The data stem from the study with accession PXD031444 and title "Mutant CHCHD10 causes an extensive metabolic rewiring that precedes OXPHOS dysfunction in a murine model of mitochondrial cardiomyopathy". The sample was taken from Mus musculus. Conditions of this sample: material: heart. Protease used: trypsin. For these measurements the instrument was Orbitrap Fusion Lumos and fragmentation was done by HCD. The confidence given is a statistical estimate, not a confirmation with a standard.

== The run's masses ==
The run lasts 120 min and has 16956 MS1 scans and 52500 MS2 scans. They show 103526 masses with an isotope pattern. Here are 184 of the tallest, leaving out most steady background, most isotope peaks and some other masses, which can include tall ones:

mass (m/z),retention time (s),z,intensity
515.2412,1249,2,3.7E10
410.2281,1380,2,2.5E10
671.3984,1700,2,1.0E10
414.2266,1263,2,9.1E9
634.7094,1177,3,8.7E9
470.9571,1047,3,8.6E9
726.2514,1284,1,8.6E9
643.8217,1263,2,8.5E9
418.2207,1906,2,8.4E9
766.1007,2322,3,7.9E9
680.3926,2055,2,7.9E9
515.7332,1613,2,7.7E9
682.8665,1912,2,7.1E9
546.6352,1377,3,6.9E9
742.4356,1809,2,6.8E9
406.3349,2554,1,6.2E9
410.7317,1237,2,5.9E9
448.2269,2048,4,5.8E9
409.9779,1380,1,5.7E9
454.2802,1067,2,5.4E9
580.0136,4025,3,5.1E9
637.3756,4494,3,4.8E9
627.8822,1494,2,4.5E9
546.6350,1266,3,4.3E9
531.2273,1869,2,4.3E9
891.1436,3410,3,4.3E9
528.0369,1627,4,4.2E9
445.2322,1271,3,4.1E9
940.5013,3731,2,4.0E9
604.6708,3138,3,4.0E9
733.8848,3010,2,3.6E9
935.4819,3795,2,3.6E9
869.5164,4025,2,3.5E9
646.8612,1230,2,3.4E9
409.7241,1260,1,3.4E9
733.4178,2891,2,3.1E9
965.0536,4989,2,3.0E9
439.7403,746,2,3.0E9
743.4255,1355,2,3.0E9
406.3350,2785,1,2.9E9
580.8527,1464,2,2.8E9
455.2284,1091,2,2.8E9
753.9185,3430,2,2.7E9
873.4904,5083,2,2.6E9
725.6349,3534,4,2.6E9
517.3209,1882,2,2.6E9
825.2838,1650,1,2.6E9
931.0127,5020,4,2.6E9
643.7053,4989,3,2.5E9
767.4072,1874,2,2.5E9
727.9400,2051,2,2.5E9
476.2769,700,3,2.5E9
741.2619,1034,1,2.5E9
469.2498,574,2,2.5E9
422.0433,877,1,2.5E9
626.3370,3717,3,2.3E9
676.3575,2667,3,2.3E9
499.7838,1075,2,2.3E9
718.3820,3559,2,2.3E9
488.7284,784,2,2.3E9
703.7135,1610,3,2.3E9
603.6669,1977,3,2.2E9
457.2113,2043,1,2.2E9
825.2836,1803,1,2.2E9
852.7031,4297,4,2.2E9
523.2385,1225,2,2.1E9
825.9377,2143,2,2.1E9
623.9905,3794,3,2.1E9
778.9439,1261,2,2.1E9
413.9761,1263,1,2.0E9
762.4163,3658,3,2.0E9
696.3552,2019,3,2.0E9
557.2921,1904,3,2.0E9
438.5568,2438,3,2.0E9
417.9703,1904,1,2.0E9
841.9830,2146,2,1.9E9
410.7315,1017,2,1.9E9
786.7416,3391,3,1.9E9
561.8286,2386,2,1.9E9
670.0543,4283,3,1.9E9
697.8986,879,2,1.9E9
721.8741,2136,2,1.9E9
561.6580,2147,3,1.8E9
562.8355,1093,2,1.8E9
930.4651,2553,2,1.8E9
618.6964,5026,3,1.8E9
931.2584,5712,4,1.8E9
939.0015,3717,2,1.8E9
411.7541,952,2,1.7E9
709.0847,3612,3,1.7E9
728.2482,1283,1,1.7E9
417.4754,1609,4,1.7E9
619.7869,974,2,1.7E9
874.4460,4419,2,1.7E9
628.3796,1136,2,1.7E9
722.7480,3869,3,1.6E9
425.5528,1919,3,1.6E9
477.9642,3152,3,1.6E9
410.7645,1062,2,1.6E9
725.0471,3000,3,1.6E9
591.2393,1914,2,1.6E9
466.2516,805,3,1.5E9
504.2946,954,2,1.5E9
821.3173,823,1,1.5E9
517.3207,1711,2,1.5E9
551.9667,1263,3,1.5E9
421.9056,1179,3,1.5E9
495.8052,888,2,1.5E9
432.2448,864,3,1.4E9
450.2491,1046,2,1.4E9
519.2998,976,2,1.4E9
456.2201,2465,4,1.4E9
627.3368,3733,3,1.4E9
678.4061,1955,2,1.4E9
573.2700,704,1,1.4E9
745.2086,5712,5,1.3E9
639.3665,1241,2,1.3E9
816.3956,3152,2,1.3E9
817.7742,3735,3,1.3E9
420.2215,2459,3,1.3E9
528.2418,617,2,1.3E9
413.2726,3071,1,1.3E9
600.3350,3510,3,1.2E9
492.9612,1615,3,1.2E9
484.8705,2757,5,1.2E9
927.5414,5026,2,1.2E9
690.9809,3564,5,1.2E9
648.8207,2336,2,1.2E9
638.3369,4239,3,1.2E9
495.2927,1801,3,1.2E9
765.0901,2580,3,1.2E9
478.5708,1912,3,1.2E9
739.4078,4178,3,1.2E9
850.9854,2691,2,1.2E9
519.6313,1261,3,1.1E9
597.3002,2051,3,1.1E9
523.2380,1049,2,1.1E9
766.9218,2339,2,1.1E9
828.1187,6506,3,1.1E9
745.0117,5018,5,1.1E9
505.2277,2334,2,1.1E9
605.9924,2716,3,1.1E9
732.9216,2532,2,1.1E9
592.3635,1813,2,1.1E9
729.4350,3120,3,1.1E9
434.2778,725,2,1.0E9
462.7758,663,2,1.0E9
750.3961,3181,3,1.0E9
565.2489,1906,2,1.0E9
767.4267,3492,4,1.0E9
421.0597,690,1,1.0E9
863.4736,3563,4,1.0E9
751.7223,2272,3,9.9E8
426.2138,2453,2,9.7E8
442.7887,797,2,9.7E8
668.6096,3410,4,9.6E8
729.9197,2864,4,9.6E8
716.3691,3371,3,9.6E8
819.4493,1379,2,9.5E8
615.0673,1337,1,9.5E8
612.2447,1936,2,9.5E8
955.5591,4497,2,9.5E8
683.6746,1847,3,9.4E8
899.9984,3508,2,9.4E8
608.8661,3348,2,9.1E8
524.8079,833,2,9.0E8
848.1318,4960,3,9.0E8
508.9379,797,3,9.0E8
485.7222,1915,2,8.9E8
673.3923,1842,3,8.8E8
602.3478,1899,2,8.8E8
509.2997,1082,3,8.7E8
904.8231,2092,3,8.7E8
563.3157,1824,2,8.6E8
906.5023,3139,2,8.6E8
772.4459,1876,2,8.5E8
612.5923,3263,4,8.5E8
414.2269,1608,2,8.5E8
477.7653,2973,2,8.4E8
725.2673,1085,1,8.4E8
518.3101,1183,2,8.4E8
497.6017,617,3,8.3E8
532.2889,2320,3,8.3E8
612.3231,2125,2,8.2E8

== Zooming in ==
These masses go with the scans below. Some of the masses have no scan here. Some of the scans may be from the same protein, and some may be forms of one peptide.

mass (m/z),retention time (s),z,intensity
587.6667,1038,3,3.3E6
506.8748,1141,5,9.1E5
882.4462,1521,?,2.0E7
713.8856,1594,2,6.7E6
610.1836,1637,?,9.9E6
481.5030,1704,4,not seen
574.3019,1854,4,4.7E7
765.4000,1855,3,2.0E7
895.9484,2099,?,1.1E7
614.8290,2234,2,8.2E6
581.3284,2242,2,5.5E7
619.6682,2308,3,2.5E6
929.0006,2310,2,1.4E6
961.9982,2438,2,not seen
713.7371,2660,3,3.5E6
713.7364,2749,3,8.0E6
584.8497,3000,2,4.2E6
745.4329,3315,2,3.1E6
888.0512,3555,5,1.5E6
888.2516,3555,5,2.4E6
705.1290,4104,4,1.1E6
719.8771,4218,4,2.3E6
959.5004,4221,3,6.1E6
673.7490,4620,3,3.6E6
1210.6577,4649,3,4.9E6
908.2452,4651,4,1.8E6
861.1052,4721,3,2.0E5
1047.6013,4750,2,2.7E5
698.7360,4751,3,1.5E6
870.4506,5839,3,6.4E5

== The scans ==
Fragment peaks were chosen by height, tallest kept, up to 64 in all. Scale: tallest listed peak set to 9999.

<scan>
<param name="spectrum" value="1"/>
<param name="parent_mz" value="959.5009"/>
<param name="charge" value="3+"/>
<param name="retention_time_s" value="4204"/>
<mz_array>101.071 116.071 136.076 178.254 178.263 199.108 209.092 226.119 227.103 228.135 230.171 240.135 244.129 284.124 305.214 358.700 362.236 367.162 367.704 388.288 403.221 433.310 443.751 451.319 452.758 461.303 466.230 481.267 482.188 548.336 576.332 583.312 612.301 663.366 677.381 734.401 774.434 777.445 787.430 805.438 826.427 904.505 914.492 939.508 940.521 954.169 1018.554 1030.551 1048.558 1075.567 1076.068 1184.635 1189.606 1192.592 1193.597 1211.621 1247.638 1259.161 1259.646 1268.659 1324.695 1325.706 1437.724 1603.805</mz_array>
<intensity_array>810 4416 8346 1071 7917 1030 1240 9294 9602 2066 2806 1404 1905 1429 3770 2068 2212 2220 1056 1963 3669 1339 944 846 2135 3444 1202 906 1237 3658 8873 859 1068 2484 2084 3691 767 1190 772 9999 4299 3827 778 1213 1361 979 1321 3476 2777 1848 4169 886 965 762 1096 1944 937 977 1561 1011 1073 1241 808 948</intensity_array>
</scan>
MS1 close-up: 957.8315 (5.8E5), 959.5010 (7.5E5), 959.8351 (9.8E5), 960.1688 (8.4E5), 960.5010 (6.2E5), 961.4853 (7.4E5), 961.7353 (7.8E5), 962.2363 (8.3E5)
Assigned peaks: 116.071 [y1]; 244.129 [y2]; 362.236 [b1]; 461.303 [b2]; 576.332 [b3]; 677.381 [b4]; 734.401 [b5]; 805.438 [b6]; 904.505 [b7]; 1048.558 [b9]; 1211.621 [b10]; 1324.695 [b11]; 1075.567 [b15++]; 226.119 [y2-H2O]; 227.103 [y2-NH3]; 612.301 [y6-H2O]; 787.430 [b6-H2O]; 1030.551 [b9-H2O]; 433.310 [a2]; 548.336 [a3]; 777.445 [a6]; 228.135 [int. VQ]; 284.124 [int. PEG]; 663.366 [int. DK(+304.21)D]; 774.434 [int. K(+304.21)DPE]; 826.427 [int. YDK(+304.21)D]; 101.071 [imm Q]; 136.076 [imm Y]; 305.214 [whole tag]; 1076.068 [b15++ isotope]; 1325.706 [b11 isotope]
Matches: {"(+304.21)-GVN(+0.98)TGAVGSYIYDK(+304.21)DPEGTVQP": 0.99}
Source protein: Cysteine-rich protein 2 (Crip2, Q9DCT8)

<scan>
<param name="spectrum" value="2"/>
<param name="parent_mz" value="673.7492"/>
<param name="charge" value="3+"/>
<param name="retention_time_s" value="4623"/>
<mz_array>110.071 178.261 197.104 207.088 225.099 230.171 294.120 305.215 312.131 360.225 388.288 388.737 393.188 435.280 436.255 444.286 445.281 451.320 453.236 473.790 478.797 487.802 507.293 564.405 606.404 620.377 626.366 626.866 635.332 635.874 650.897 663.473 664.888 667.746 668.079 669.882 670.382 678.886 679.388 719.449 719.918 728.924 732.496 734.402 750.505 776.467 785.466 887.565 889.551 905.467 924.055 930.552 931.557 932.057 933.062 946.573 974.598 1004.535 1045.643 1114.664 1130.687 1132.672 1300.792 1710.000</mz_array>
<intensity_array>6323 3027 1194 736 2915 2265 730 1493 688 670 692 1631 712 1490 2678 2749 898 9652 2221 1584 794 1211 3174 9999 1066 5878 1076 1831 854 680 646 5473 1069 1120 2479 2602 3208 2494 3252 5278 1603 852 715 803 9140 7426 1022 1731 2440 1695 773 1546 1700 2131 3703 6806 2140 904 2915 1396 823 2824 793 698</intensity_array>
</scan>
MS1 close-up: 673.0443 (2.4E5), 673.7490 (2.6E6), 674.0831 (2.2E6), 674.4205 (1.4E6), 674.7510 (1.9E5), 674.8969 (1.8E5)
Assigned peaks: 451.320 [y1]; 564.405 [y2]; 663.473 [y3]; 750.505 [y4]; 887.565 [y5]; 444.286 [y5++]; 974.598 [y6]; 487.802 [y6++]; 1130.687 [y8]; 1300.792 [y10]; 650.897 [y10++]; 436.255 [b1]; 507.293 [b2]; 620.377 [b3]; 719.449 [b4]; 776.467 [b5]; 889.551 [b6]; 946.573 [b7]; 1045.643 [b8]; 1132.672 [b9]; 678.886 [b11++]; 732.496 [y4-H2O]; 435.280 [y5-H2O++]; 478.797 [y6-H2O++]; 1114.664 [b9-H2O]; 626.366 [b10-H2O++]; 669.882 [b11-H2O++]; 667.746 [prec-H2O+++]; 668.079 [prec-NH3+++]; 197.104 [int. SH-CO]; 207.088 [int. SH-H2O]; 225.099 [int. SH]; 294.120 [int. SHS-H2O]; 312.131 [int. SHS]; 110.071 [imm H]; 305.215 [whole tag]; 670.382 [b11-H2O++ isotope]; 679.388 [b11++ isotope]
Matches: {"(+304.21)-MALVGLGVSHSVLK(+304.21)": 0.99}
Source protein: Cytochrome b-c1 complex subunit 2, mitochondrial (Uqcrc2, Q9DB77)

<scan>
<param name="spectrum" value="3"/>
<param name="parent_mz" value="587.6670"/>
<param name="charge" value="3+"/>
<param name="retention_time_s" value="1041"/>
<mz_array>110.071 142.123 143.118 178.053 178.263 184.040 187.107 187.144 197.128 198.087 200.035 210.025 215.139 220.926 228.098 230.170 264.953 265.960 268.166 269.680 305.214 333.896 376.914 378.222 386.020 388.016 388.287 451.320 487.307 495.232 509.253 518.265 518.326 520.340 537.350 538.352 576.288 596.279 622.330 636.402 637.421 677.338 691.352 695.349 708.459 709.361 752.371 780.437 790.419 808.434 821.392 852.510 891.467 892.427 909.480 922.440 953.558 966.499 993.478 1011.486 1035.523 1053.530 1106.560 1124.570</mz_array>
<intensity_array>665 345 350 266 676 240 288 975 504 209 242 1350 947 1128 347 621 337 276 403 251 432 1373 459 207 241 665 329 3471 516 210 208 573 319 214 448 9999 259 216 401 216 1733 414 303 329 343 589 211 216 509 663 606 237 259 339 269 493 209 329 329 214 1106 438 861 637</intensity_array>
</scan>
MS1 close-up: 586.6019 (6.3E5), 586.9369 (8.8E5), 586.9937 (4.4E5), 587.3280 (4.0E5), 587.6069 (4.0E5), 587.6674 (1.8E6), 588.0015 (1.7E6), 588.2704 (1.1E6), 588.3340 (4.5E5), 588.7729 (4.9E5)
Assigned peaks: 451.320 [y1]; 538.352 [y2]; 269.680 [y2++]; 637.421 [y3]; 708.459 [y4]; 852.510 [y6]; 953.558 [y7]; 215.139 [b2]; 622.330 [b6]; 709.361 [b7]; 808.434 [b8]; 909.480 [b9]; 966.499 [b10]; 1053.530 [b11]; 1124.570 [b12]; 520.340 [y2-H2O]; 197.128 [b2-H2O]; 268.166 [b3-H2O]; 691.352 [b7-H2O]; 790.419 [b8-H2O]; 891.467 [b9-H2O]; 1035.523 [b11-H2O]; 518.265 [b11-H2O++]; 1106.560 [b12-H2O]; 187.144 [a2]; 780.437 [a8]; 187.107 [int. SV]; 110.071 [imm H]; 305.214 [whole tag]
Matches: {"ITAAQHSVTGSAVSK(+304.21)": 0.99}
Source protein: Phosphatidylinositol-binding clathrin assembly protein (Picalm, Q7M6Y3)

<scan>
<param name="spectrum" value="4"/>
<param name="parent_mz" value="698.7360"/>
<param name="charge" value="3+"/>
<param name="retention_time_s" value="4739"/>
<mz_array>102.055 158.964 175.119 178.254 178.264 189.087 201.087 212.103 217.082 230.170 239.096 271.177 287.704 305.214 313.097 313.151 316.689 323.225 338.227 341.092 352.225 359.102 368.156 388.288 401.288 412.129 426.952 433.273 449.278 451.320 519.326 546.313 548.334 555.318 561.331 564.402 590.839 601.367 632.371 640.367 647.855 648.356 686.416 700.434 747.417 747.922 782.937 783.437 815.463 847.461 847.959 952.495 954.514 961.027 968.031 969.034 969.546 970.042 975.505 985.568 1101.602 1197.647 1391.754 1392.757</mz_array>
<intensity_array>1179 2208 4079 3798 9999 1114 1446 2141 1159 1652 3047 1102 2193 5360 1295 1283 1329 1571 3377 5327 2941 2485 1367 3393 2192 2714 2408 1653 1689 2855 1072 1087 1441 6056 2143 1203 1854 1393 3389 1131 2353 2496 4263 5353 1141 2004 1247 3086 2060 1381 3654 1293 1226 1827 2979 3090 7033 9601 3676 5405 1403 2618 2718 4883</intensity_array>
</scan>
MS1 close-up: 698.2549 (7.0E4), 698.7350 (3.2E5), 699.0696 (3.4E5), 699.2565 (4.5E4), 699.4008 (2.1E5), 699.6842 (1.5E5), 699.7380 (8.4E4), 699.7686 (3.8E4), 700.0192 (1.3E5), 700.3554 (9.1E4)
Assigned peaks: 175.119 [y1]; 401.288 [y3]; 601.367 [y5]; 700.434 [y6]; 815.463 [y7]; 985.568 [y9]; 1197.647 [y11]; 647.855 [y12++]; 1391.754 [y13]; 287.704 [b2++]; 352.225 [b3++]; 449.278 [b5++]; 555.318 [b7++]; 590.839 [b8++]; 640.367 [b9++]; 747.417 [b11++]; 782.937 [b12++]; 847.461 [b13++]; 271.177 [y2-NH3]; 686.416 [b3-NH3]; 546.313 [b7-H2O++]; 102.055 [imm E]; 305.214 [whole tag]; 648.356 [y12++ isotope]; 747.922 [b11++ isotope]
Matches: {"(+304.21)-LREPPPDAVDVAELLR": 0.99}
Source protein: Malonyl-CoA-acyl carrier protein transacylase, mitochondrial (Mcat, Q8R3F5)

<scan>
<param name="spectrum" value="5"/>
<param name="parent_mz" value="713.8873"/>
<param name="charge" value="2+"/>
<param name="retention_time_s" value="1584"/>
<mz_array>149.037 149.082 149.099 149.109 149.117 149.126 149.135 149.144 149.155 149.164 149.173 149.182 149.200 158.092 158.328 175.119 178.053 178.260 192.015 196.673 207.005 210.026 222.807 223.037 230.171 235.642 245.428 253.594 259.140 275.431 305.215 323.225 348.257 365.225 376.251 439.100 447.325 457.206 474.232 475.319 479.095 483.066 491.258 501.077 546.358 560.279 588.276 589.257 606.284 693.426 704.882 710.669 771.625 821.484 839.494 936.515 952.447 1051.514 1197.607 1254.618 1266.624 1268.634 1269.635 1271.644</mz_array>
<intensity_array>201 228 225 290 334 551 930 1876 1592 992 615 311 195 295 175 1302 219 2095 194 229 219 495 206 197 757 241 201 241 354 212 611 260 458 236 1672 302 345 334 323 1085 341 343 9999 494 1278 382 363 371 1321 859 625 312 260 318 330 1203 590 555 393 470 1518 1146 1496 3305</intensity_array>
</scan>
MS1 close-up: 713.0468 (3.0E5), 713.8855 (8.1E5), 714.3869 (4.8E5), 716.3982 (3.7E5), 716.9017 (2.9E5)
Assigned peaks: 175.119 [y1]; 491.258 [y4]; 606.284 [y5]; 952.447 [y8]; 1051.514 [y9]; 376.251 [b1]; 475.319 [b2]; 546.358 [b3]; 693.426 [b4]; 821.484 [b5]; 936.515 [b6]; 158.092 [y1-NH3]; 259.140 [y2-NH3]; 474.232 [y4-NH3]; 588.276 [y5-H2O]; 589.257 [y5-NH3]; 348.257 [a1]; 447.325 [a2]; 704.882 [prec-H2O++]; 305.215 [whole tag]
Matches: {"(+304.21)-AVAFQN(+0.98)SQTR": 0.99}
Source protein: Cytochrome b-c1 complex subunit 2, mitochondrial (Uqcrc2, Q9DB77)

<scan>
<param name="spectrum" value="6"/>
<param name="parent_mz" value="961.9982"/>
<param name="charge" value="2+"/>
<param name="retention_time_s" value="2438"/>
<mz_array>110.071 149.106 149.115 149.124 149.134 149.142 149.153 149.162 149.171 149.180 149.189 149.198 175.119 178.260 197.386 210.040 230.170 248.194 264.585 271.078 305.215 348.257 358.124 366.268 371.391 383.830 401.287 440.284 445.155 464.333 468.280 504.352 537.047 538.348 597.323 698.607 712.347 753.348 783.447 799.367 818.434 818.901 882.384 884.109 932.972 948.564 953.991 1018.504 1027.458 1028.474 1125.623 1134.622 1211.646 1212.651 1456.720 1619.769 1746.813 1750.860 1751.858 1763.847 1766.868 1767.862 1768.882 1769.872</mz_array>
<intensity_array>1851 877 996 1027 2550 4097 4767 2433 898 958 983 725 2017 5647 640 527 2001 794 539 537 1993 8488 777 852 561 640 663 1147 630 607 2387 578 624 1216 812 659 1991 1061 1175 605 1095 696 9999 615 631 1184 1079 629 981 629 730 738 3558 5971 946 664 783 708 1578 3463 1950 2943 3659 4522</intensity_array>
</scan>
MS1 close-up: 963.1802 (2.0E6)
Assigned peaks: 175.119 [y1]; 401.287 [y3]; 538.348 [y4]; 783.447 [y7]; 1211.646 [y11]; 468.280 [b1]; 597.323 [b2]; 712.347 [b3]; 799.367 [b4]; 1027.458 [b6]; 753.348 [b11-NH3++]; 440.284 [a1]; 110.071 [imm H]; 305.215 [whole tag]
Matches: {"(+304.21)-YEDSNNLGTSHLLR": 0.99}
Source protein: Cytochrome b-c1 complex subunit 2, mitochondrial (Uqcrc2, Q9DB77)

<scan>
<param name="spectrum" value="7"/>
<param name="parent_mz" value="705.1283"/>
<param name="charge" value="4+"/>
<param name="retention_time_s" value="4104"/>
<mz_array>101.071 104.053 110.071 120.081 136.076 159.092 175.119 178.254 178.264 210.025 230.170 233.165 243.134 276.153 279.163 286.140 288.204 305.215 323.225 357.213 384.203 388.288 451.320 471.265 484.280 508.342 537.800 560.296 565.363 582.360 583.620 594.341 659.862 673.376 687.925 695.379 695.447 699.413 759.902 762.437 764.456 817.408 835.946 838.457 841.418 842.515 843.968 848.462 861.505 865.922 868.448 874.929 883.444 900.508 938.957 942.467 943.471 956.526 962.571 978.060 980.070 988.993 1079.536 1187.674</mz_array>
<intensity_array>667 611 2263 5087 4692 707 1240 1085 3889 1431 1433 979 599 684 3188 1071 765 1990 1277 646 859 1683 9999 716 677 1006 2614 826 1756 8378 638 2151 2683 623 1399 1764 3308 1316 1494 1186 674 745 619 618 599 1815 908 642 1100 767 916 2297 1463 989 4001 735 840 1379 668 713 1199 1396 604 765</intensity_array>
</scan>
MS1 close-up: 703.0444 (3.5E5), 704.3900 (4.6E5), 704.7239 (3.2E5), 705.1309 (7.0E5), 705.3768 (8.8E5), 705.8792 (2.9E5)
Assigned peaks: 451.320 [y1]; 582.360 [y2]; 695.447 [y3]; 842.515 [y4]; 384.203 [b3]; 537.800 [b6++]; 1187.674 [b7]; 594.341 [b7++]; 659.862 [b8++]; 695.379 [b9++]; 759.902 [b10++]; 817.408 [b11++]; 874.929 [b12++]; 583.620 [b12+++]; 938.957 [b13++]; 865.922 [b12-H2O++]; 243.134 [int. EI]; 699.413 [int. HEK(+304.21)]; 101.071 [imm Q]; 104.053 [imm M]; 110.071 [imm H]; 120.081 [imm F]; 305.215 [whole tag]
Matches: {"FVHEK(+304.21)EIMAEDDQVFLMK(+304.21)": 0.99}
Source protein: Cytoplasmic dynein 1 light intermediate chain 1 (Dync1li1, Q8R1Q8)

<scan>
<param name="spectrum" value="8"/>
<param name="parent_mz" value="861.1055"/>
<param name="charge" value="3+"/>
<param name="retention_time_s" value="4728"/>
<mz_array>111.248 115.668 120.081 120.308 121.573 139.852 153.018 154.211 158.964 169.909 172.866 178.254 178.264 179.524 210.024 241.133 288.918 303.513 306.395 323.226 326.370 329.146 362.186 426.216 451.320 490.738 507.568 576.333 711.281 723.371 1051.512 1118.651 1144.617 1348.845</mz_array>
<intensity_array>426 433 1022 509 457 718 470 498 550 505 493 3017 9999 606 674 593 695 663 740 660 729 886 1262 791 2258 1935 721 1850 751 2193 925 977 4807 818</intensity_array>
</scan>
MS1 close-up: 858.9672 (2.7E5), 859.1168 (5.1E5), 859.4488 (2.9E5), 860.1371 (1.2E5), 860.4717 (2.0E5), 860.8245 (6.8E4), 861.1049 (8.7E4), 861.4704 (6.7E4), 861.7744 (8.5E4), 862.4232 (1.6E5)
Assigned peaks: 1144.617 [y11]; 576.333 [b3]; 723.371 [b4]; 1051.512 [b7]; 329.146 [int. QEA]
Matches: {"(+304.21)-AEAM(+15.99)QEASEAVPSGMLSVLGQR": 0.60}
Source protein: Malonyl-CoA-acyl carrier protein transacylase, mitochondrial (Mcat, Q8R3F5), if the peptide is right

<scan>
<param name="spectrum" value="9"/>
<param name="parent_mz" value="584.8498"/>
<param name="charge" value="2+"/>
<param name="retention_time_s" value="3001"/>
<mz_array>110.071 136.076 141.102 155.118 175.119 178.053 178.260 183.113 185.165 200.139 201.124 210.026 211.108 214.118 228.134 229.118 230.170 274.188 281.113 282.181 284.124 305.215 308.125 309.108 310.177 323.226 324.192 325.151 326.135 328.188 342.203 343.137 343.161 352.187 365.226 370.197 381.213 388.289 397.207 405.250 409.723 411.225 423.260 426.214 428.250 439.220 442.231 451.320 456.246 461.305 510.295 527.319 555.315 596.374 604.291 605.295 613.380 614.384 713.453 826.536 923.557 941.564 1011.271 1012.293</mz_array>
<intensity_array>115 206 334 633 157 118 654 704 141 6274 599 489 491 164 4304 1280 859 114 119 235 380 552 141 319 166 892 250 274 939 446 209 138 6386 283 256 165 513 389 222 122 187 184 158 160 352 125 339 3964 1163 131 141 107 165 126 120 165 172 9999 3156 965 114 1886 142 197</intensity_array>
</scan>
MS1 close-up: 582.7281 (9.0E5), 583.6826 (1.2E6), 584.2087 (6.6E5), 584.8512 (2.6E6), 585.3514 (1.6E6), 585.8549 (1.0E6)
Assigned peaks: 451.320 [y1]; 614.384 [y2]; 713.453 [y3]; 826.536 [y4]; 941.564 [y5]; 228.134 [b2]; 343.161 [b3]; 456.246 [b4]; 555.315 [b5]; 596.374 [y2-H2O]; 923.557 [y5-H2O]; 211.108 [b2-NH3]; 325.151 [b3-H2O]; 326.135 [b3-NH3]; 439.220 [b4-NH3]; 200.139 [a2]; 428.250 [a4]; 527.319 [a5]; 201.124 [int. ID-CO]; 229.118 [int. ID]; 328.188 [int. DLV]; 342.203 [int. IDL]; 136.076 [imm Y]; 305.215 [whole tag]
Matches: {"NIDLVYK(+304.21)": 0.98}
Source protein: Cytoplasmic dynein 1 light intermediate chain 1 (Dync1li1, Q8R1Q8)

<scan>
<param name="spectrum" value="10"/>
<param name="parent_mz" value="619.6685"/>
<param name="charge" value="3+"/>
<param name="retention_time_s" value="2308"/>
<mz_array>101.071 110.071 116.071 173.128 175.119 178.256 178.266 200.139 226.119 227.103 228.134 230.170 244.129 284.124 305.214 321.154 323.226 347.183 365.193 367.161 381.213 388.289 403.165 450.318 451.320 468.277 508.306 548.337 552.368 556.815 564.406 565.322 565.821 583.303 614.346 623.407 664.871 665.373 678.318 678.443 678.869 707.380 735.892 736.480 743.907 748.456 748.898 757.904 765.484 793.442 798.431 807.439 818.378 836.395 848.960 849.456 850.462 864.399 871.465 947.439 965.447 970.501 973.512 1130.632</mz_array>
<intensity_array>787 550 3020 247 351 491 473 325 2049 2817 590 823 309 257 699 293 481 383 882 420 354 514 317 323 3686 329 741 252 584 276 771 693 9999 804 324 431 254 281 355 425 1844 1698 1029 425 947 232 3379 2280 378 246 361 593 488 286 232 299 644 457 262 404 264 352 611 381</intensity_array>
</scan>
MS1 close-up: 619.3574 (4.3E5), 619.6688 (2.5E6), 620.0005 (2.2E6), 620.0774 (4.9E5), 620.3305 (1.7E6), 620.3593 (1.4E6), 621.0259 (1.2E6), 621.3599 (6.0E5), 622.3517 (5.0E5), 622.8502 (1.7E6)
Compared with scan 1, the neutral mass is about 1019.50 Da lighter. The peaks in common include that scan's y1 and y2. Moved by the same mass, divided by the ion's charge: scan 1's b15++ to 565.821 (b4++ here).
Assigned peaks: 116.071 [y1]; 244.129 [y2]; 468.277 [b1]; 583.303 [b2]; 508.306 [b3++]; 1130.632 [b4]; 565.821 [b4++]; 614.346 [b5++]; 678.869 [b6++]; 707.380 [b7++]; 757.904 [b8++]; 807.439 [b9++]; 871.465 [b10++]; 226.119 [y2-H2O]; 227.103 [y2-NH3]; 556.815 [b4-H2O++]; 748.898 [b8-H2O++]; 798.431 [b9-H2O++]; 200.139 [int. VQ-CO]; 228.134 [int. VQ]; 284.124 [int. PEG]; 548.337 [int. DK(+304.21)]; 101.071 [imm Q]; 305.214 [whole tag]
Matches: {"(+304.21)-YDK(+304.21)DPEGTVQP": 0.99}
Source protein: Cysteine-rich protein 2 (Crip2, Q9DCT8)

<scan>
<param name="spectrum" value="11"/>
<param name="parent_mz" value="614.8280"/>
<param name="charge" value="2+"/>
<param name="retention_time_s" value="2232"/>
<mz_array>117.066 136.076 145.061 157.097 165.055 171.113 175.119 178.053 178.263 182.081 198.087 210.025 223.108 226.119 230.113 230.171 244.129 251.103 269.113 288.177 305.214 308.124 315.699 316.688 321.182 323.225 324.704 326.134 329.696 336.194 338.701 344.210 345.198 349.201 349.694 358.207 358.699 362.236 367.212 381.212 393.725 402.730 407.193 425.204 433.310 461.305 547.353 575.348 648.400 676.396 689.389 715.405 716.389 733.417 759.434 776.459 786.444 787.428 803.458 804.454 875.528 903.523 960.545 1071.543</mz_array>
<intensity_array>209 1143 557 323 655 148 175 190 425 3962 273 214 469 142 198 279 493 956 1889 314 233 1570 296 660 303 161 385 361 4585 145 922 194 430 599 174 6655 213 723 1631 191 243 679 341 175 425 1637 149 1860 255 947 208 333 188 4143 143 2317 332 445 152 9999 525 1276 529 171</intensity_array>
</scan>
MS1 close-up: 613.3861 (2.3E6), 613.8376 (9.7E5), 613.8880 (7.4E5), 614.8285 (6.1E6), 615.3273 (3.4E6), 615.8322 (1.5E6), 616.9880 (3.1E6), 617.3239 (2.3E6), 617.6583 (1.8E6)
Assigned peaks: 182.081 [y1]; 269.113 [y2]; 326.134 [y3]; 425.204 [y4]; 362.236 [b1]; 461.305 [b2]; 575.348 [b3]; 676.396 [b4]; 733.417 [b5]; 804.454 [b6]; 903.523 [b7]; 960.545 [b8]; 251.103 [y2-H2O]; 308.124 [y3-H2O]; 407.193 [y4-H2O]; 715.405 [b5-H2O]; 716.389 [b5-NH3]; 786.444 [b6-H2O]; 787.428 [b6-NH3]; 433.310 [a2]; 547.353 [a3]; 648.400 [a4]; 776.459 [a6]; 875.528 [a7]; 117.066 [int. GS-CO]; 145.061 [int. GS]; 157.097 [int. VG]; 171.113 [int. AV]; 226.119 [int. VGS-H2O]; 230.113 [int. TGA]; 244.129 [int. VGS]; 136.076 [imm Y]; 305.214 [whole tag]
Matches: {"(+304.21)-GVNTGAVGSY": 0.99}
Source protein: Cysteine-rich protein 2 (Crip2, Q9DCT8)

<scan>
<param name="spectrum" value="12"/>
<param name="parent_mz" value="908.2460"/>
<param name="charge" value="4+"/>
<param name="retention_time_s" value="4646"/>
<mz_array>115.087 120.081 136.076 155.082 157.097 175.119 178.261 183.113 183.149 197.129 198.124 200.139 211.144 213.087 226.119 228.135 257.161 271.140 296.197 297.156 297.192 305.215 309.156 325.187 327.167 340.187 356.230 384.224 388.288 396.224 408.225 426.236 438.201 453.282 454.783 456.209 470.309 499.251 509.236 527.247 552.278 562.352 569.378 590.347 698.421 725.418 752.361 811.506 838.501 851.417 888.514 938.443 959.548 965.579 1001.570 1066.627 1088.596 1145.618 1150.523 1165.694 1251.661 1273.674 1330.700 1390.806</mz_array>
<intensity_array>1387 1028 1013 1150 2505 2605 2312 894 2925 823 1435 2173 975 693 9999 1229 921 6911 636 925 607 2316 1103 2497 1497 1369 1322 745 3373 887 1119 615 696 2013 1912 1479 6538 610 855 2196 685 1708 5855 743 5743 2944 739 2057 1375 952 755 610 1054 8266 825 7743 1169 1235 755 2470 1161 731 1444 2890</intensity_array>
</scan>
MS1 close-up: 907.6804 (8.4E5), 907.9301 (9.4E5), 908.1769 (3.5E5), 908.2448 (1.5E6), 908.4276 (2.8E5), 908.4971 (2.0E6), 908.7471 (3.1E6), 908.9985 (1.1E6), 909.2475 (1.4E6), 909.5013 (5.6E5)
Assigned peaks: 175.119 [y1]; 470.309 [y4]; 569.378 [y5]; 698.421 [y6]; 811.506 [y7]; 454.783 [y8++]; 965.579 [y9]; 1066.627 [y10]; 1165.694 [y11]; 1390.806 [y13]; 157.097 [b2]; 271.140 [b3]; 384.224 [b4]; 257.161 [y2-NH3]; 356.230 [y3-NH3]; 453.282 [y4-NH3]; 552.278 [b7-NH3]; 1273.674 [b22-H2O++]; 155.082 [int. GP]; 183.149 [int. PI-CO]; 197.129 [int. VP]; 198.124 [int. PQ-CO]; 200.139 [int. NI-CO]; 211.144 [int. PI]; 226.119 [int. PQ]; 228.135 [int. NI]; 296.197 [int. VPV]; 297.156 [int. APQ]; 309.156 [int. PQT-H2O]; 325.187 [int. PQV]; 327.167 [int. PQT]; 340.187 [int. PIE]; 396.224 [int. APQV]; 426.236 [int. PQVT]; 456.209 [int. PQTE]; 527.247 [int. SYIY]; 562.352 [int. EK(+304.21)]; 725.418 [int. YEK(+304.21)]; 838.501 [int. IYEK(+304.21)]; 136.076 [imm Y]; 305.215 [whole tag]
Matches: {"GVNIGGAGSYIYEK(+304.21)PQTEAPQVTGPIEVPVVR": 0.90}
Source protein: Cysteine-rich protein 2 (Crip2, Q9DCT8)

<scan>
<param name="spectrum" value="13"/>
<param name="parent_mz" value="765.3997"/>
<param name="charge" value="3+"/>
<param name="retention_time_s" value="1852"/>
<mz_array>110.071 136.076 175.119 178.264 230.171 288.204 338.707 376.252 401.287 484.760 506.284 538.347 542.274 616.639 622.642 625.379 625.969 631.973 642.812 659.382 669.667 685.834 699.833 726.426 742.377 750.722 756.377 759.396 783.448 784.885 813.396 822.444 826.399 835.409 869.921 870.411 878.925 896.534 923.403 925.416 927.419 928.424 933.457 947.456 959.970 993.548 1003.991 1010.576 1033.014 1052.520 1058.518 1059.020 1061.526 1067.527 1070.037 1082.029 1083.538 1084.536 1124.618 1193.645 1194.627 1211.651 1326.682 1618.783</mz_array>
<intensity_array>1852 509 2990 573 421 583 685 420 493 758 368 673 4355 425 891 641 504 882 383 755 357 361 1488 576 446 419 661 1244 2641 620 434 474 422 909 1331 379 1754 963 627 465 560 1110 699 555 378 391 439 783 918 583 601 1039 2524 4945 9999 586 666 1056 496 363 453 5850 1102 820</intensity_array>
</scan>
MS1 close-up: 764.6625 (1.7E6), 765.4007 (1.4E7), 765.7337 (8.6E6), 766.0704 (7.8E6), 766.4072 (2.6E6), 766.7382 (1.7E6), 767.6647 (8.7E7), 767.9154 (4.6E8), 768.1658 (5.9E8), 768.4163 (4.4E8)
Compared with scan 6, the neutral mass is about 371.20 Da heavier. Shared peaks include scan 6's y1, y3, y4, y7 and y11. Moved by the same mass: scan 6's b3 to 1083.538 (b7 here).
Assigned peaks: 175.119 [y1]; 288.204 [y2]; 401.287 [y3]; 538.347 [y4]; 625.379 [y5]; 726.426 [y6]; 783.448 [y7]; 896.534 [y8]; 1010.576 [y9]; 1124.618 [y10]; 1211.651 [y11]; 1326.682 [y12]; 1618.783 [y14]; 959.970 [y17++]; 376.252 [b1]; 338.707 [b4++]; 484.760 [b6++]; 1083.538 [b7]; 542.274 [b7++]; 642.812 [b9++]; 699.833 [b10++]; 756.377 [b11++]; 784.885 [b12++]; 835.409 [b13++]; 878.925 [b14++]; 947.456 [b15++]; 1003.991 [b16++]; 993.548 [y9-NH3]; 1193.645 [y11-H2O]; 1194.627 [y11-NH3]; 659.382 [b4-NH3]; 822.444 [b5-NH3]; 826.399 [b13-H2O++]; 869.921 [b14-H2O++]; 870.411 [b14-NH3++]; 759.396 [prec-H2O+++]; 110.071 [imm H]; 136.076 [imm Y]
Matches: {"(+304.21)-AGSRYEDSNNLGTSHLLR": 0.99}
Source protein: Cytochrome b-c1 complex subunit 2, mitochondrial (Uqcrc2, Q9DB77)

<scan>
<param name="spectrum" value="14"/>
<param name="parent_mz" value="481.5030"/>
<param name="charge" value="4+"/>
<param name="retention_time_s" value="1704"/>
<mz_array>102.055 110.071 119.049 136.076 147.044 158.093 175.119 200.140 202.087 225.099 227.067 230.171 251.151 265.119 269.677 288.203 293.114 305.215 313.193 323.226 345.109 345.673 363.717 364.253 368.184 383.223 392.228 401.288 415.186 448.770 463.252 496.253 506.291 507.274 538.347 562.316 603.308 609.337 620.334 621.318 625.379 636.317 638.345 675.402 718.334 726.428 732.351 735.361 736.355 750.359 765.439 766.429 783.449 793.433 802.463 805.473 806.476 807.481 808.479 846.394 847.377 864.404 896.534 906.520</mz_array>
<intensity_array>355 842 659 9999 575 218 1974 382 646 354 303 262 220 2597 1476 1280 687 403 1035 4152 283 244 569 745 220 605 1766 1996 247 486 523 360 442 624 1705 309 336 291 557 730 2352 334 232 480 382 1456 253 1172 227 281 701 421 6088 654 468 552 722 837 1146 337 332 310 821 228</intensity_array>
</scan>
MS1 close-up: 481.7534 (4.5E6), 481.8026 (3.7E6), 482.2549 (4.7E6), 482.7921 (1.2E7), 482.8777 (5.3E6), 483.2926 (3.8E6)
Same neutral mass as scan 6, at another charge, but 12 min earlier. Recurring here: that scan's y1, y3, y4 and y7.
Assigned peaks: 175.119 [y1]; 288.203 [y2]; 401.288 [y3]; 538.347 [y4]; 269.677 [y4++]; 625.379 [y5]; 313.193 [y5++]; 726.428 [y6]; 363.717 [y6++]; 783.449 [y7]; 392.228 [y7++]; 896.534 [y8]; 448.770 [y8++]; 158.093 [y1-NH3]; 765.439 [y7-H2O]; 766.429 [y7-NH3]; 383.223 [y7-H2O++]; 225.099 [int. SH]; 251.151 [int. HL]; 102.055 [imm E]; 110.071 [imm H]; 136.076 [imm Y]; 305.215 [whole tag]
Matches: {"(+304.21)-YEDSNNLGTSHLLR": 0.99}
Source protein: Cytochrome b-c1 complex subunit 2, mitochondrial (Uqcrc2, Q9DB77)

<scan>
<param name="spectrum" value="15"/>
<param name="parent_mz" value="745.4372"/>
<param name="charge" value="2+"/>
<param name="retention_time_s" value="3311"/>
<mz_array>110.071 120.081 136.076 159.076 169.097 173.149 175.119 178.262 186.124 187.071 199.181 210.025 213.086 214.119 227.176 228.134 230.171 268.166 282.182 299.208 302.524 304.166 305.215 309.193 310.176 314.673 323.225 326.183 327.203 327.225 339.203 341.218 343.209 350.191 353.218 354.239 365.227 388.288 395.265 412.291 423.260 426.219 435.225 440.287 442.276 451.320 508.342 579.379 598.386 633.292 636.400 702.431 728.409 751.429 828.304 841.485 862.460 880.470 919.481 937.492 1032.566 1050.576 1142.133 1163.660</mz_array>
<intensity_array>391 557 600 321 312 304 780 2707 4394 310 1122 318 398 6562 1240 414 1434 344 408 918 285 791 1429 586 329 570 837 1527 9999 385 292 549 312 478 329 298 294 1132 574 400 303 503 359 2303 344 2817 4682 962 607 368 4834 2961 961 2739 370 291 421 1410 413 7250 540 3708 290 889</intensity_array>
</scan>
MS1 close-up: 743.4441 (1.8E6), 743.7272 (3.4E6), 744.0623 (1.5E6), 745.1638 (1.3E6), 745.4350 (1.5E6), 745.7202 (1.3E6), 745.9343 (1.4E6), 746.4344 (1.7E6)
Assigned peaks: 451.320 [y1]; 508.342 [y2]; 579.379 [y3]; 636.400 [y4]; 751.429 [y5]; 880.470 [y6]; 937.492 [y7]; 1050.576 [y8]; 1163.660 [y9]; 214.119 [b2]; 327.203 [b3]; 440.287 [b4]; 862.460 [y6-H2O]; 919.481 [y7-H2O]; 1032.566 [y8-H2O]; 309.193 [b3-H2O]; 310.176 [b3-NH3]; 423.260 [b4-NH3]; 186.124 [a2]; 299.208 [a3]; 412.291 [a4]; 159.076 [int. GE-CO]; 187.071 [int. GE]; 199.181 [int. LL-CO]; 227.176 [int. LL]; 305.215 [whole tag]
Matches: {"NVLLLGEDGAGK(+304.21)": 0.90}
Source protein: Cytoplasmic dynein 1 light intermediate chain 1 (Dync1li1, Q8R1Q8)

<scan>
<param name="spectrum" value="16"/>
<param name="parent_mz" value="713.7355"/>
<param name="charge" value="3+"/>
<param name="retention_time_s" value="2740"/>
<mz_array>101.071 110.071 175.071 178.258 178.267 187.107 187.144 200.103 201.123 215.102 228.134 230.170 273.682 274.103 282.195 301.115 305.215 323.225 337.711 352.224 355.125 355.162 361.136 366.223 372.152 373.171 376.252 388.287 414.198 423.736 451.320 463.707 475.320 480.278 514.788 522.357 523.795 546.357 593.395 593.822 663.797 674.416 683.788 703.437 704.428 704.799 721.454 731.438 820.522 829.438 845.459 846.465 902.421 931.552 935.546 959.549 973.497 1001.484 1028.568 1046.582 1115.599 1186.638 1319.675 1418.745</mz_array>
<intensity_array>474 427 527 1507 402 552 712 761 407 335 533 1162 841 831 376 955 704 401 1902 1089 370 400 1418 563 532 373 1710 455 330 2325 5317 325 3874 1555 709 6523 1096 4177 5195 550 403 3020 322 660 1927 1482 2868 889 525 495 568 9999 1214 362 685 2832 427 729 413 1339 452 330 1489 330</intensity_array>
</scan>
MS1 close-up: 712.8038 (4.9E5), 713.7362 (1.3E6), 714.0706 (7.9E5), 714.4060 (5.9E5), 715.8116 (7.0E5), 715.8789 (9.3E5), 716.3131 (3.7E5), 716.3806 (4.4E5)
Assigned peaks: 451.320 [y1]; 522.357 [y2]; 593.395 [y3]; 721.454 [y4]; 820.522 [y5]; 935.546 [y6]; 376.252 [b1]; 475.320 [b2]; 546.357 [b3]; 674.416 [b4]; 731.438 [b5]; 846.465 [b6]; 959.549 [b7]; 1046.582 [b8]; 1319.675 [b11]; 1418.745 [b12]; 703.437 [y4-H2O]; 704.428 [y4-NH3]; 829.438 [b6-NH3]; 1028.568 [b8-H2O]; 1115.599 [b9-H2O]; 1186.638 [b10-H2O]; 931.552 [a7]; 175.071 [int. SS]; 187.107 [int. DV-CO]; 200.103 [int. AQ]; 201.123 [int. LS]; 215.102 [int. DV]; 228.134 [int. VQ]; 274.103 [int. SAD]; 301.115 [int. QGN(+0.98)]; 361.136 [int. SSAD]; 372.152 [int. AQGN(+0.98)]; 373.171 [int. GN(+0.98)LS]; 414.198 [int. QGN(+0.98)L]; 101.071 [imm Q]; 305.215 [whole tag]
Matches: {"(+304.21)-AVAQGN(+0.98)LSSADVQAAK(+304.21)": 0.99}
Source protein: Cytochrome b-c1 complex subunit 2, mitochondrial (Uqcrc2, Q9DB77)

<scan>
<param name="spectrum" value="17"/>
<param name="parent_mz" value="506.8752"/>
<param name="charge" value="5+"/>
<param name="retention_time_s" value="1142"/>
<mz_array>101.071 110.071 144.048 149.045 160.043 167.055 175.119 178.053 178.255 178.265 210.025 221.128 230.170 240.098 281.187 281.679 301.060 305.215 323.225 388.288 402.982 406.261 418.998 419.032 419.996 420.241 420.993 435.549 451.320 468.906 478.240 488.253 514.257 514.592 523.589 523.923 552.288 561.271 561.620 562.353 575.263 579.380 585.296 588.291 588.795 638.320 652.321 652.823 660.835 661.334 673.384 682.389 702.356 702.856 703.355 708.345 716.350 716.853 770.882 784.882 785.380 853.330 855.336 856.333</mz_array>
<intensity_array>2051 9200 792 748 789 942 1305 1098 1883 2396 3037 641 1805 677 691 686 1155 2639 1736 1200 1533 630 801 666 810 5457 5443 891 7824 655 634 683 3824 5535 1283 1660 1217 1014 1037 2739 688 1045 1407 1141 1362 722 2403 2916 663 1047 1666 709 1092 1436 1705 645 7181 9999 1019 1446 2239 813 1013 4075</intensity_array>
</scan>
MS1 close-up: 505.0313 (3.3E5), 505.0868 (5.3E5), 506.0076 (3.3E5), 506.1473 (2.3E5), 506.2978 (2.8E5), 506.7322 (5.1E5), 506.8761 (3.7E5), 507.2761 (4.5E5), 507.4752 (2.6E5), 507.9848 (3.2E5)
Assigned peaks: 451.320 [y1]; 579.380 [y2]; 420.241 [b1]; 488.253 [b5++]; 588.291 [b7++]; 652.321 [b8++]; 716.350 [b9++]; 784.882 [b10++]; 523.589 [b10+++]; 562.353 [y2-NH3]; 281.679 [y2-NH3++]; 101.071 [imm Q]; 110.071 [imm H]; 305.215 [whole tag]; 523.923 [b10+++ isotope]; 588.795 [b7++ isotope]; 652.823 [b8++ isotope]; 716.853 [b9++ isotope]; 785.380 [b10++ isotope]
Matches: {"(+304.21)-DFRDHAEQQHIAAQQK(+304.21)": 0.99}
Source protein: SOSS complex subunit C (Inip, Q3TXT3)

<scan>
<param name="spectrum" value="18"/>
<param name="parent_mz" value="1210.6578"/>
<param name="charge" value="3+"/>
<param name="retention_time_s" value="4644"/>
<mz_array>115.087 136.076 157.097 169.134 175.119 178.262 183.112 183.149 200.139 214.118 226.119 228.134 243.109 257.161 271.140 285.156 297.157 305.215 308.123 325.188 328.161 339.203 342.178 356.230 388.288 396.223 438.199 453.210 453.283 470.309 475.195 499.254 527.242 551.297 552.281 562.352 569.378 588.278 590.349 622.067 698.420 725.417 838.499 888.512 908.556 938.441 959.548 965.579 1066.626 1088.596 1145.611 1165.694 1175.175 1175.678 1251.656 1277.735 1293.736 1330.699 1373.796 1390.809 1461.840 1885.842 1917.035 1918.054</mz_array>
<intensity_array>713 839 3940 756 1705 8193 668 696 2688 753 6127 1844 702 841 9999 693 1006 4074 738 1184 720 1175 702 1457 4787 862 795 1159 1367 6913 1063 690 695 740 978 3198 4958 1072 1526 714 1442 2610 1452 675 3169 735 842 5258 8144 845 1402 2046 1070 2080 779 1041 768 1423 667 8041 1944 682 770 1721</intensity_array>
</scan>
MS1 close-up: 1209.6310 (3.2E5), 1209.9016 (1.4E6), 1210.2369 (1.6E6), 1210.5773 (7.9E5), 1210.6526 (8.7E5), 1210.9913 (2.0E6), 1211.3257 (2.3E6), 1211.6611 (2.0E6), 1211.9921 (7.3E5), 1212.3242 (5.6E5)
Same neutral mass as scan 12, in a different charge state and at about the same time. Shared peaks include scan 12's y1, y4, y5, y6, y9, y10, y11 and y13.
Assigned peaks: 175.119 [y1]; 470.309 [y4]; 569.378 [y5]; 698.420 [y6]; 908.556 [y8]; 965.579 [y9]; 1066.626 [y10]; 1165.694 [y11]; 1390.809 [y13]; 1461.840 [y14]; 1917.035 [y18]; 1175.175 [y19++]; 157.097 [b2]; 271.140 [b3]; 257.161 [y2-NH3]; 356.230 [y3-NH3]; 453.283 [y4-NH3]; 551.297 [b7-H2O]; 552.281 [b7-NH3]; 200.139 [int. NI-CO]; 214.118 [int. VN]; 226.119 [int. PQ]; 228.134 [int. NI]; 243.109 [int. GGAG]; 285.156 [int. NIG]; 297.157 [int. APQ]; 308.123 [int. GSY]; 325.188 [int. PQV]; 342.178 [int. NIGG]; 396.223 [int. APQV]; 527.242 [int. PQTEA]; 562.352 [int. EK(+304.21)]; 725.417 [int. YEK(+304.21)]; 838.499 [int. IYEK(+304.21)]; 136.076 [imm Y]; 305.215 [whole tag]; 1175.678 [y19++ isotope]; 1918.054 [y18 isotope]
Matches: {"GVNIGGAGSYIYEK(+304.21)PQTEAPQVTGPIEVPVVR": 0.90}
Source protein: Cysteine-rich protein 2 (Crip2, Q9DCT8)

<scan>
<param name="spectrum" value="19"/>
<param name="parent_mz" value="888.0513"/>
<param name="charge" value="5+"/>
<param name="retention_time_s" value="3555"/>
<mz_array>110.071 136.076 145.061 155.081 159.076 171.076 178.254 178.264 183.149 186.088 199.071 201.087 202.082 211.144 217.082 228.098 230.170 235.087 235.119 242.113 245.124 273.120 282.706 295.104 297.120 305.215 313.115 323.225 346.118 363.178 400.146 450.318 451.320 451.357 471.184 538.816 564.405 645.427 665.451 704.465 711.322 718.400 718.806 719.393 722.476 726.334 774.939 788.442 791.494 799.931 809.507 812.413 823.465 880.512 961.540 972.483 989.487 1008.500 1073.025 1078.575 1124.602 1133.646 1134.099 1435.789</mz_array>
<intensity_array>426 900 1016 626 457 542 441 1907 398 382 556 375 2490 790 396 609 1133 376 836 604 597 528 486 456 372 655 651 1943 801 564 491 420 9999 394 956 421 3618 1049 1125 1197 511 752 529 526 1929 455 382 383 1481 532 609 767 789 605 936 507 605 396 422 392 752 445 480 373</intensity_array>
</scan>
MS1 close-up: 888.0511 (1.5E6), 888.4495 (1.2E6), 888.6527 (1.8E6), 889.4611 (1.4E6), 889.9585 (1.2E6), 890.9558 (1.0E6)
Assigned peaks: 451.320 [y1]; 564.405 [y2]; 282.706 [y2++]; 665.451 [y3]; 722.476 [y4]; 809.507 [y5]; 704.465 [y4-H2O]; 791.494 [y5-H2O]; 538.816 [y8-H2O++]; 1133.646 [y9-H2O]; 145.061 [int. GS]; 155.081 [int. GP]; 159.076 [int. AS]; 183.149 [int. PL-CO]; 186.088 [int. GQ]; 199.071 [int. SE-H2O]; 201.087 [int. AE]; 202.082 [int. GGS]; 211.144 [int. PL]; 217.082 [int. SE]; 235.119 [int. PH]; 242.113 [int. GPS]; 273.120 [int. GGAS]; 346.118 [int. C(+57.02)GQ]; 363.178 [int. PHQ]; 110.071 [imm H]; 136.076 [imm Y]; 305.215 [whole tag]
Matches: {"(+304.21)-SGGASEPLLPHQPSLETQLYC(+57.02)GQAEGGSEGPSTSGTLK(+304.21)": 0.60}
Source protein: Band 3 anion transport protein (Slc4a1, P04919), if the peptide is right

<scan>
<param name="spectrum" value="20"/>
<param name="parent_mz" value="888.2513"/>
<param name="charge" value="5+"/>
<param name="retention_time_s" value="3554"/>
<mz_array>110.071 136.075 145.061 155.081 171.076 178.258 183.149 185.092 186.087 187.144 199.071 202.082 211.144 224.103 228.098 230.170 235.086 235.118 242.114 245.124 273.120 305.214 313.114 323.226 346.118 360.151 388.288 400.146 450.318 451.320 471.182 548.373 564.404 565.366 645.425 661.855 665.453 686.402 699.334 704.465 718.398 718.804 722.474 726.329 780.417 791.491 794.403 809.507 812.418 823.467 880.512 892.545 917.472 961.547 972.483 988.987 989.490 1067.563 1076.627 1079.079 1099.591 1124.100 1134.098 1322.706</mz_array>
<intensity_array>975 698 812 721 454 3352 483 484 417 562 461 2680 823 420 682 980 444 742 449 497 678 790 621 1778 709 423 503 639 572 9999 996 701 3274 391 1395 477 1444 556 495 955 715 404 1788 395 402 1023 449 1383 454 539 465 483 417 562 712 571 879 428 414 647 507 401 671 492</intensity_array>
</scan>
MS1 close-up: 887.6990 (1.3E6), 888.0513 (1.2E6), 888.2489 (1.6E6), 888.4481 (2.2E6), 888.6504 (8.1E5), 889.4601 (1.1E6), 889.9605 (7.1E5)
Assigned peaks: 451.320 [y1]; 564.404 [y2]; 665.453 [y3]; 722.474 [y4]; 809.507 [y5]; 1067.563 [b18++]; 1124.100 [b19++]; 704.465 [y4-H2O]; 791.491 [y5-H2O]; 892.545 [y6-H2O]; 1076.627 [y8-H2O]; 186.087 [int. GGA]; 202.082 [int. GGS]; 224.103 [int. GPS-H2O]; 242.114 [int. GPS]; 273.120 [int. GGAS]; 346.118 [int. C(+57.02)GQ]; 686.402 [int. PLLPHQ]; 110.071 [imm H]; 136.075 [imm Y]; 305.214 [whole tag]
Matches: {"(+304.21)-SGGASEPLLPHQPSLETQLYC(+57.02)GQAEGGSEGPSTSGTLK(+304.21) at M+1": 0.60}
Source protein: Band 3 anion transport protein (Slc4a1, P04919), if the peptide is right

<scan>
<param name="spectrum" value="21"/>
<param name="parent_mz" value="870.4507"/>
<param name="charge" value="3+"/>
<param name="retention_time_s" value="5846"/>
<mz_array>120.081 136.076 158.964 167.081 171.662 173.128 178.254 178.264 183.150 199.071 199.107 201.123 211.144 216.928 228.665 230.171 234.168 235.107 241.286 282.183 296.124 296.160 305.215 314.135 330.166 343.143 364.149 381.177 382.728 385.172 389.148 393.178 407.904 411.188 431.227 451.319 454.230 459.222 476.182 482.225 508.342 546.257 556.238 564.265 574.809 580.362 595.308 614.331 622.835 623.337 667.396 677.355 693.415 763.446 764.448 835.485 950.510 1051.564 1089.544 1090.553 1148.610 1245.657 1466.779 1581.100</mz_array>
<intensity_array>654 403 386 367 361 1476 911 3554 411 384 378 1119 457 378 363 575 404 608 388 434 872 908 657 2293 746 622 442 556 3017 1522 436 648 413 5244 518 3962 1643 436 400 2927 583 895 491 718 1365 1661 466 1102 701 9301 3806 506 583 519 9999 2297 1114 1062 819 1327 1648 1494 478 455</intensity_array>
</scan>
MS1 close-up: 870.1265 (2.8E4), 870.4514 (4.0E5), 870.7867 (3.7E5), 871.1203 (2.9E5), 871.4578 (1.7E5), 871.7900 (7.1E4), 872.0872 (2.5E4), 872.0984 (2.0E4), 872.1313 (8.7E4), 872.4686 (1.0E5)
Assigned peaks: 451.319 [y1]; 580.362 [y2]; 667.396 [y3]; 764.448 [y4]; 382.728 [y4++]; 835.485 [y5]; 950.510 [y6]; 1051.564 [y7]; 1148.610 [y8]; 574.809 [y8++]; 1245.657 [y9]; 623.337 [y9++]; 201.123 [b2]; 330.166 [b3]; 564.265 [b5]; 677.355 [b6]; 614.331 [y9-H2O++]; 546.257 [b5-H2O]; 173.128 [a2]; 183.150 [int. LP-CO]; 199.107 [int. PT]; 211.144 [int. LP]; 235.107 [int. SF]; 296.124 [int. PTD-H2O]; 296.160 [int. PPT]; 314.135 [int. PTD]; 364.149 [int. ESF]; 385.172 [int. PTDA]; 389.148 [int. LDC(+57.02)]; 411.188 [int. PPTD]; 476.182 [int. LDC(+57.02)S]; 482.225 [int. PPTDA]; 120.081 [imm F]; 305.215 [whole tag]
Matches: {"SLESFLDC(+57.02)SLVLPPTDAPSEK(+304.21)": 0.99}
Source protein: Band 3 anion transport protein (Slc4a1, P04919)

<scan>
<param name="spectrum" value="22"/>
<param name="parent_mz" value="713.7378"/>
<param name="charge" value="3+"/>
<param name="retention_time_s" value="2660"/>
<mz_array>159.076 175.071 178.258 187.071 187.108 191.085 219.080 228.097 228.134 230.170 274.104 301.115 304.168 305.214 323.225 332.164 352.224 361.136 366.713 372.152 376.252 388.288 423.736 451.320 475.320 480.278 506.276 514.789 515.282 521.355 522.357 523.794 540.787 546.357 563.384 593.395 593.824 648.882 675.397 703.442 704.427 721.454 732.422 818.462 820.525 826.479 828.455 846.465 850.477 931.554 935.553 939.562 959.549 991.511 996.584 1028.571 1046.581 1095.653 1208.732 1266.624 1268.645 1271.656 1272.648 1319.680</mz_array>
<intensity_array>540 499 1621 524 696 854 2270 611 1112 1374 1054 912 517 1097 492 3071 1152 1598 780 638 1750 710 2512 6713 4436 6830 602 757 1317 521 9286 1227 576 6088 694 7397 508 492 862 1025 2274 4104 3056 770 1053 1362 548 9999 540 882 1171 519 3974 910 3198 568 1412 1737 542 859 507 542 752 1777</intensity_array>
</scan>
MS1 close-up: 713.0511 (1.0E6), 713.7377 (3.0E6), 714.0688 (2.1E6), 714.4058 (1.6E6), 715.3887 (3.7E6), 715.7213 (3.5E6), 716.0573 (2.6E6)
Same precursor as scan 16. A modification may sit on another residue here, which would move the fragments between the two sites. The peaks in common include that scan's b8, b11, y1, y2, y3, y4, y5 and y6.
Assigned peaks: 451.320 [y1]; 522.357 [y2]; 593.395 [y3]; 721.454 [y4]; 820.525 [y5]; 935.553 [y6]; 376.252 [b1]; 475.320 [b2]; 546.357 [b3]; 675.397 [b4]; 732.422 [b5]; 846.465 [b6]; 959.549 [b7]; 1046.581 [b8]; 1319.680 [b11]; 703.442 [y4-H2O]; 704.427 [y4-NH3]; 828.455 [b6-H2O]; 1028.571 [b8-H2O]; 931.554 [a7]; 159.076 [int. SA]; 175.071 [int. SS]; 187.071 [int. Q(+0.98)G]; 228.134 [int. NL]; 274.104 [int. SAD]; 301.115 [int. Q(+0.98)GN]; 361.136 [int. SSAD]; 372.152 [int. AQ(+0.98)GN]; 305.214 [whole tag]
Matches: {"(+304.21)-AVAQ(+0.98)GNLSSADVQAAK(+304.21)": 0.99}
Source protein: Cytochrome b-c1 complex subunit 2, mitochondrial (Uqcrc2, Q9DB77)

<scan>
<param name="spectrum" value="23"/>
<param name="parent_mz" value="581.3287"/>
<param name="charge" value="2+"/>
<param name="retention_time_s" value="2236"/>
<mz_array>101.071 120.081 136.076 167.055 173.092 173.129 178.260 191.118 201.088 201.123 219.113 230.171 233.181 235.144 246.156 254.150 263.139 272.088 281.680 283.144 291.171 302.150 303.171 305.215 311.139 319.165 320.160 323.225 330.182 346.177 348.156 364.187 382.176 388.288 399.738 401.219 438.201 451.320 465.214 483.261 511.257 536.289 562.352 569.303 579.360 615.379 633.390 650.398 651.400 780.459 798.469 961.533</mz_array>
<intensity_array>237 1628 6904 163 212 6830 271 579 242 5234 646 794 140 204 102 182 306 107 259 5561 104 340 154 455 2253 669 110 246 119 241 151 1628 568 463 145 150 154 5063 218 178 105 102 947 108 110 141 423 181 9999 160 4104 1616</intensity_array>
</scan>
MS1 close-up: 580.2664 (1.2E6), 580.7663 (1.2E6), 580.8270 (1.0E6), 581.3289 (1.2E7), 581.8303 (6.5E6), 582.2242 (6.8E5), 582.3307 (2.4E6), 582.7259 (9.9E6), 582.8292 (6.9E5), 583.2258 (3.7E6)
Assigned peaks: 451.320 [y1]; 651.400 [y3]; 798.469 [y4]; 399.738 [y4++]; 961.533 [y5]; 201.123 [b2]; 364.187 [b3]; 511.257 [b4]; 562.352 [y2-H2O]; 633.390 [y3-H2O]; 780.459 [y4-H2O]; 346.177 [b3-H2O]; 173.129 [a2]; 483.261 [a4]; 173.092 [int. AE-CO]; 191.118 [int. FA-CO]; 201.088 [int. AE]; 219.113 [int. FA]; 235.144 [int. VY-CO]; 263.139 [int. VY]; 283.144 [int. YF-CO]; 311.139 [int. YF]; 348.156 [int. FAE]; 382.176 [int. YFA]; 120.081 [imm F]; 136.076 [imm Y]; 305.215 [whole tag]
Matches: {"TVYFAEK(+304.21)": 0.85}
Source protein: Cysteine-rich protein 2 (Crip2, Q9DCT8)

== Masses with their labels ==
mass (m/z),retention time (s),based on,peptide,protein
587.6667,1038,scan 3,ITAAQHSVTGSAVSK(+304.21),Picalm
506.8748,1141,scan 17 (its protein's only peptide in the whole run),(+304.21)-DFRDHAEQQHIAAQQK(+304.21),Inip (rests on one peptide)
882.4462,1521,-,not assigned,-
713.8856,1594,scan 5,(+304.21)-AVAFQN(+0.98)SQTR,Uqcrc2
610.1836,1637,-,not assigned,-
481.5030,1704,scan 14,(+304.21)-YEDSNNLGTSHLLR,Uqcrc2
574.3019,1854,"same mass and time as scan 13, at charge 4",(+304.21)-AGSRYEDSNNLGTSHLLR,Uqcrc2
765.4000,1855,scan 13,(+304.21)-AGSRYEDSNNLGTSHLLR,Uqcrc2
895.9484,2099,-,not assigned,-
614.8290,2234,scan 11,(+304.21)-GVNTGAVGSY,Crip2
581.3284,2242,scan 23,TVYFAEK(+304.21),Crip2
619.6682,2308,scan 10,(+304.21)-YDK(+304.21)DPEGTVQP,Crip2
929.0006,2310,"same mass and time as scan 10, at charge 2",(+304.21)-YDK(+304.21)DPEGTVQP,Crip2
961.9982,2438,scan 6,(+304.21)-YEDSNNLGTSHLLR,Uqcrc2
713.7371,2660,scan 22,(+304.21)-AVAQ(+0.98)GNLSSADVQAAK(+304.21),Uqcrc2
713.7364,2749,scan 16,(+304.21)-AVAQGN(+0.98)LSSADVQAAK(+304.21),Uqcrc2
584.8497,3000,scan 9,NIDLVYK(+304.21),Dync1li1
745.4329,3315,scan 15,NVLLLGEDGAGK(+304.21),Dync1li1
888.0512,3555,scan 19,(+304.21)-SGGASEPLLPHQPSLETQLYC(+57.02)GQAEGGSEGPSTSGTLK(+304.21) (uncertain),"Slc4a1, if the peptide is right"
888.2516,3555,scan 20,(+304.21)-SGGASEPLLPHQPSLETQLYC(+57.02)GQAEGGSEGPSTSGTLK(+304.21) at M+1 (uncertain),"Slc4a1, if the peptide is right"
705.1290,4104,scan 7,FVHEK(+304.21)EIMAEDDQVFLMK(+304.21),Dync1li1
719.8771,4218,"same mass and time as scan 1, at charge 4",(+304.21)-GVN(+0.98)TGAVGSYIYDK(+304.21)DPEGTVQP,Crip2
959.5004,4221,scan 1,(+304.21)-GVN(+0.98)TGAVGSYIYDK(+304.21)DPEGTVQP,Crip2
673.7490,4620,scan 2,(+304.21)-MALVGLGVSHSVLK(+304.21),Uqcrc2
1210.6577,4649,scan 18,GVNIGGAGSYIYEK(+304.21)PQTEAPQVTGPIEVPVVR,Crip2
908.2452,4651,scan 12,GVNIGGAGSYIYEK(+304.21)PQTEAPQVTGPIEVPVVR,Crip2
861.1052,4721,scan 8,(+304.21)-AEAM(+15.99)QEASEAVPSGMLSVLGQR (uncertain),"Mcat, if the peptide is right"
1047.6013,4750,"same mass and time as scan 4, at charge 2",(+304.21)-LREPPPDAVDVAELLR,Mcat
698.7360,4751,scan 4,(+304.21)-LREPPPDAVDVAELLR,Mcat
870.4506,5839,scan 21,SLESFLDC(+57.02)SLVLPPTDAPSEK(+304.21),Slc4a1

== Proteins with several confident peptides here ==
- Scans 1, 10, 11, 12, 18 and 23: 5 peptides of Cysteine-rich protein 2 (Crip2, Q9DCT8). These scans cover residues 11-17, 66-97 and 187-208 of its 208 residues.
- Scans 2, 5, 6, 13, 14, 16 and 22: 5 peptides of Cytochrome b-c1 complex subunit 2, mitochondrial (Uqcrc2, Q9DB77). These scans cover residues 67-84, 163-172, 218-231 and 360-375 of its 453 residues.
- Scans 7, 9 and 15: 3 peptides of Cytoplasmic dynein 1 light intermediate chain 1 (Dync1li1, Q8R1Q8). These scans cover residues 69-80, 292-298 and 361-378 of its 523 residues.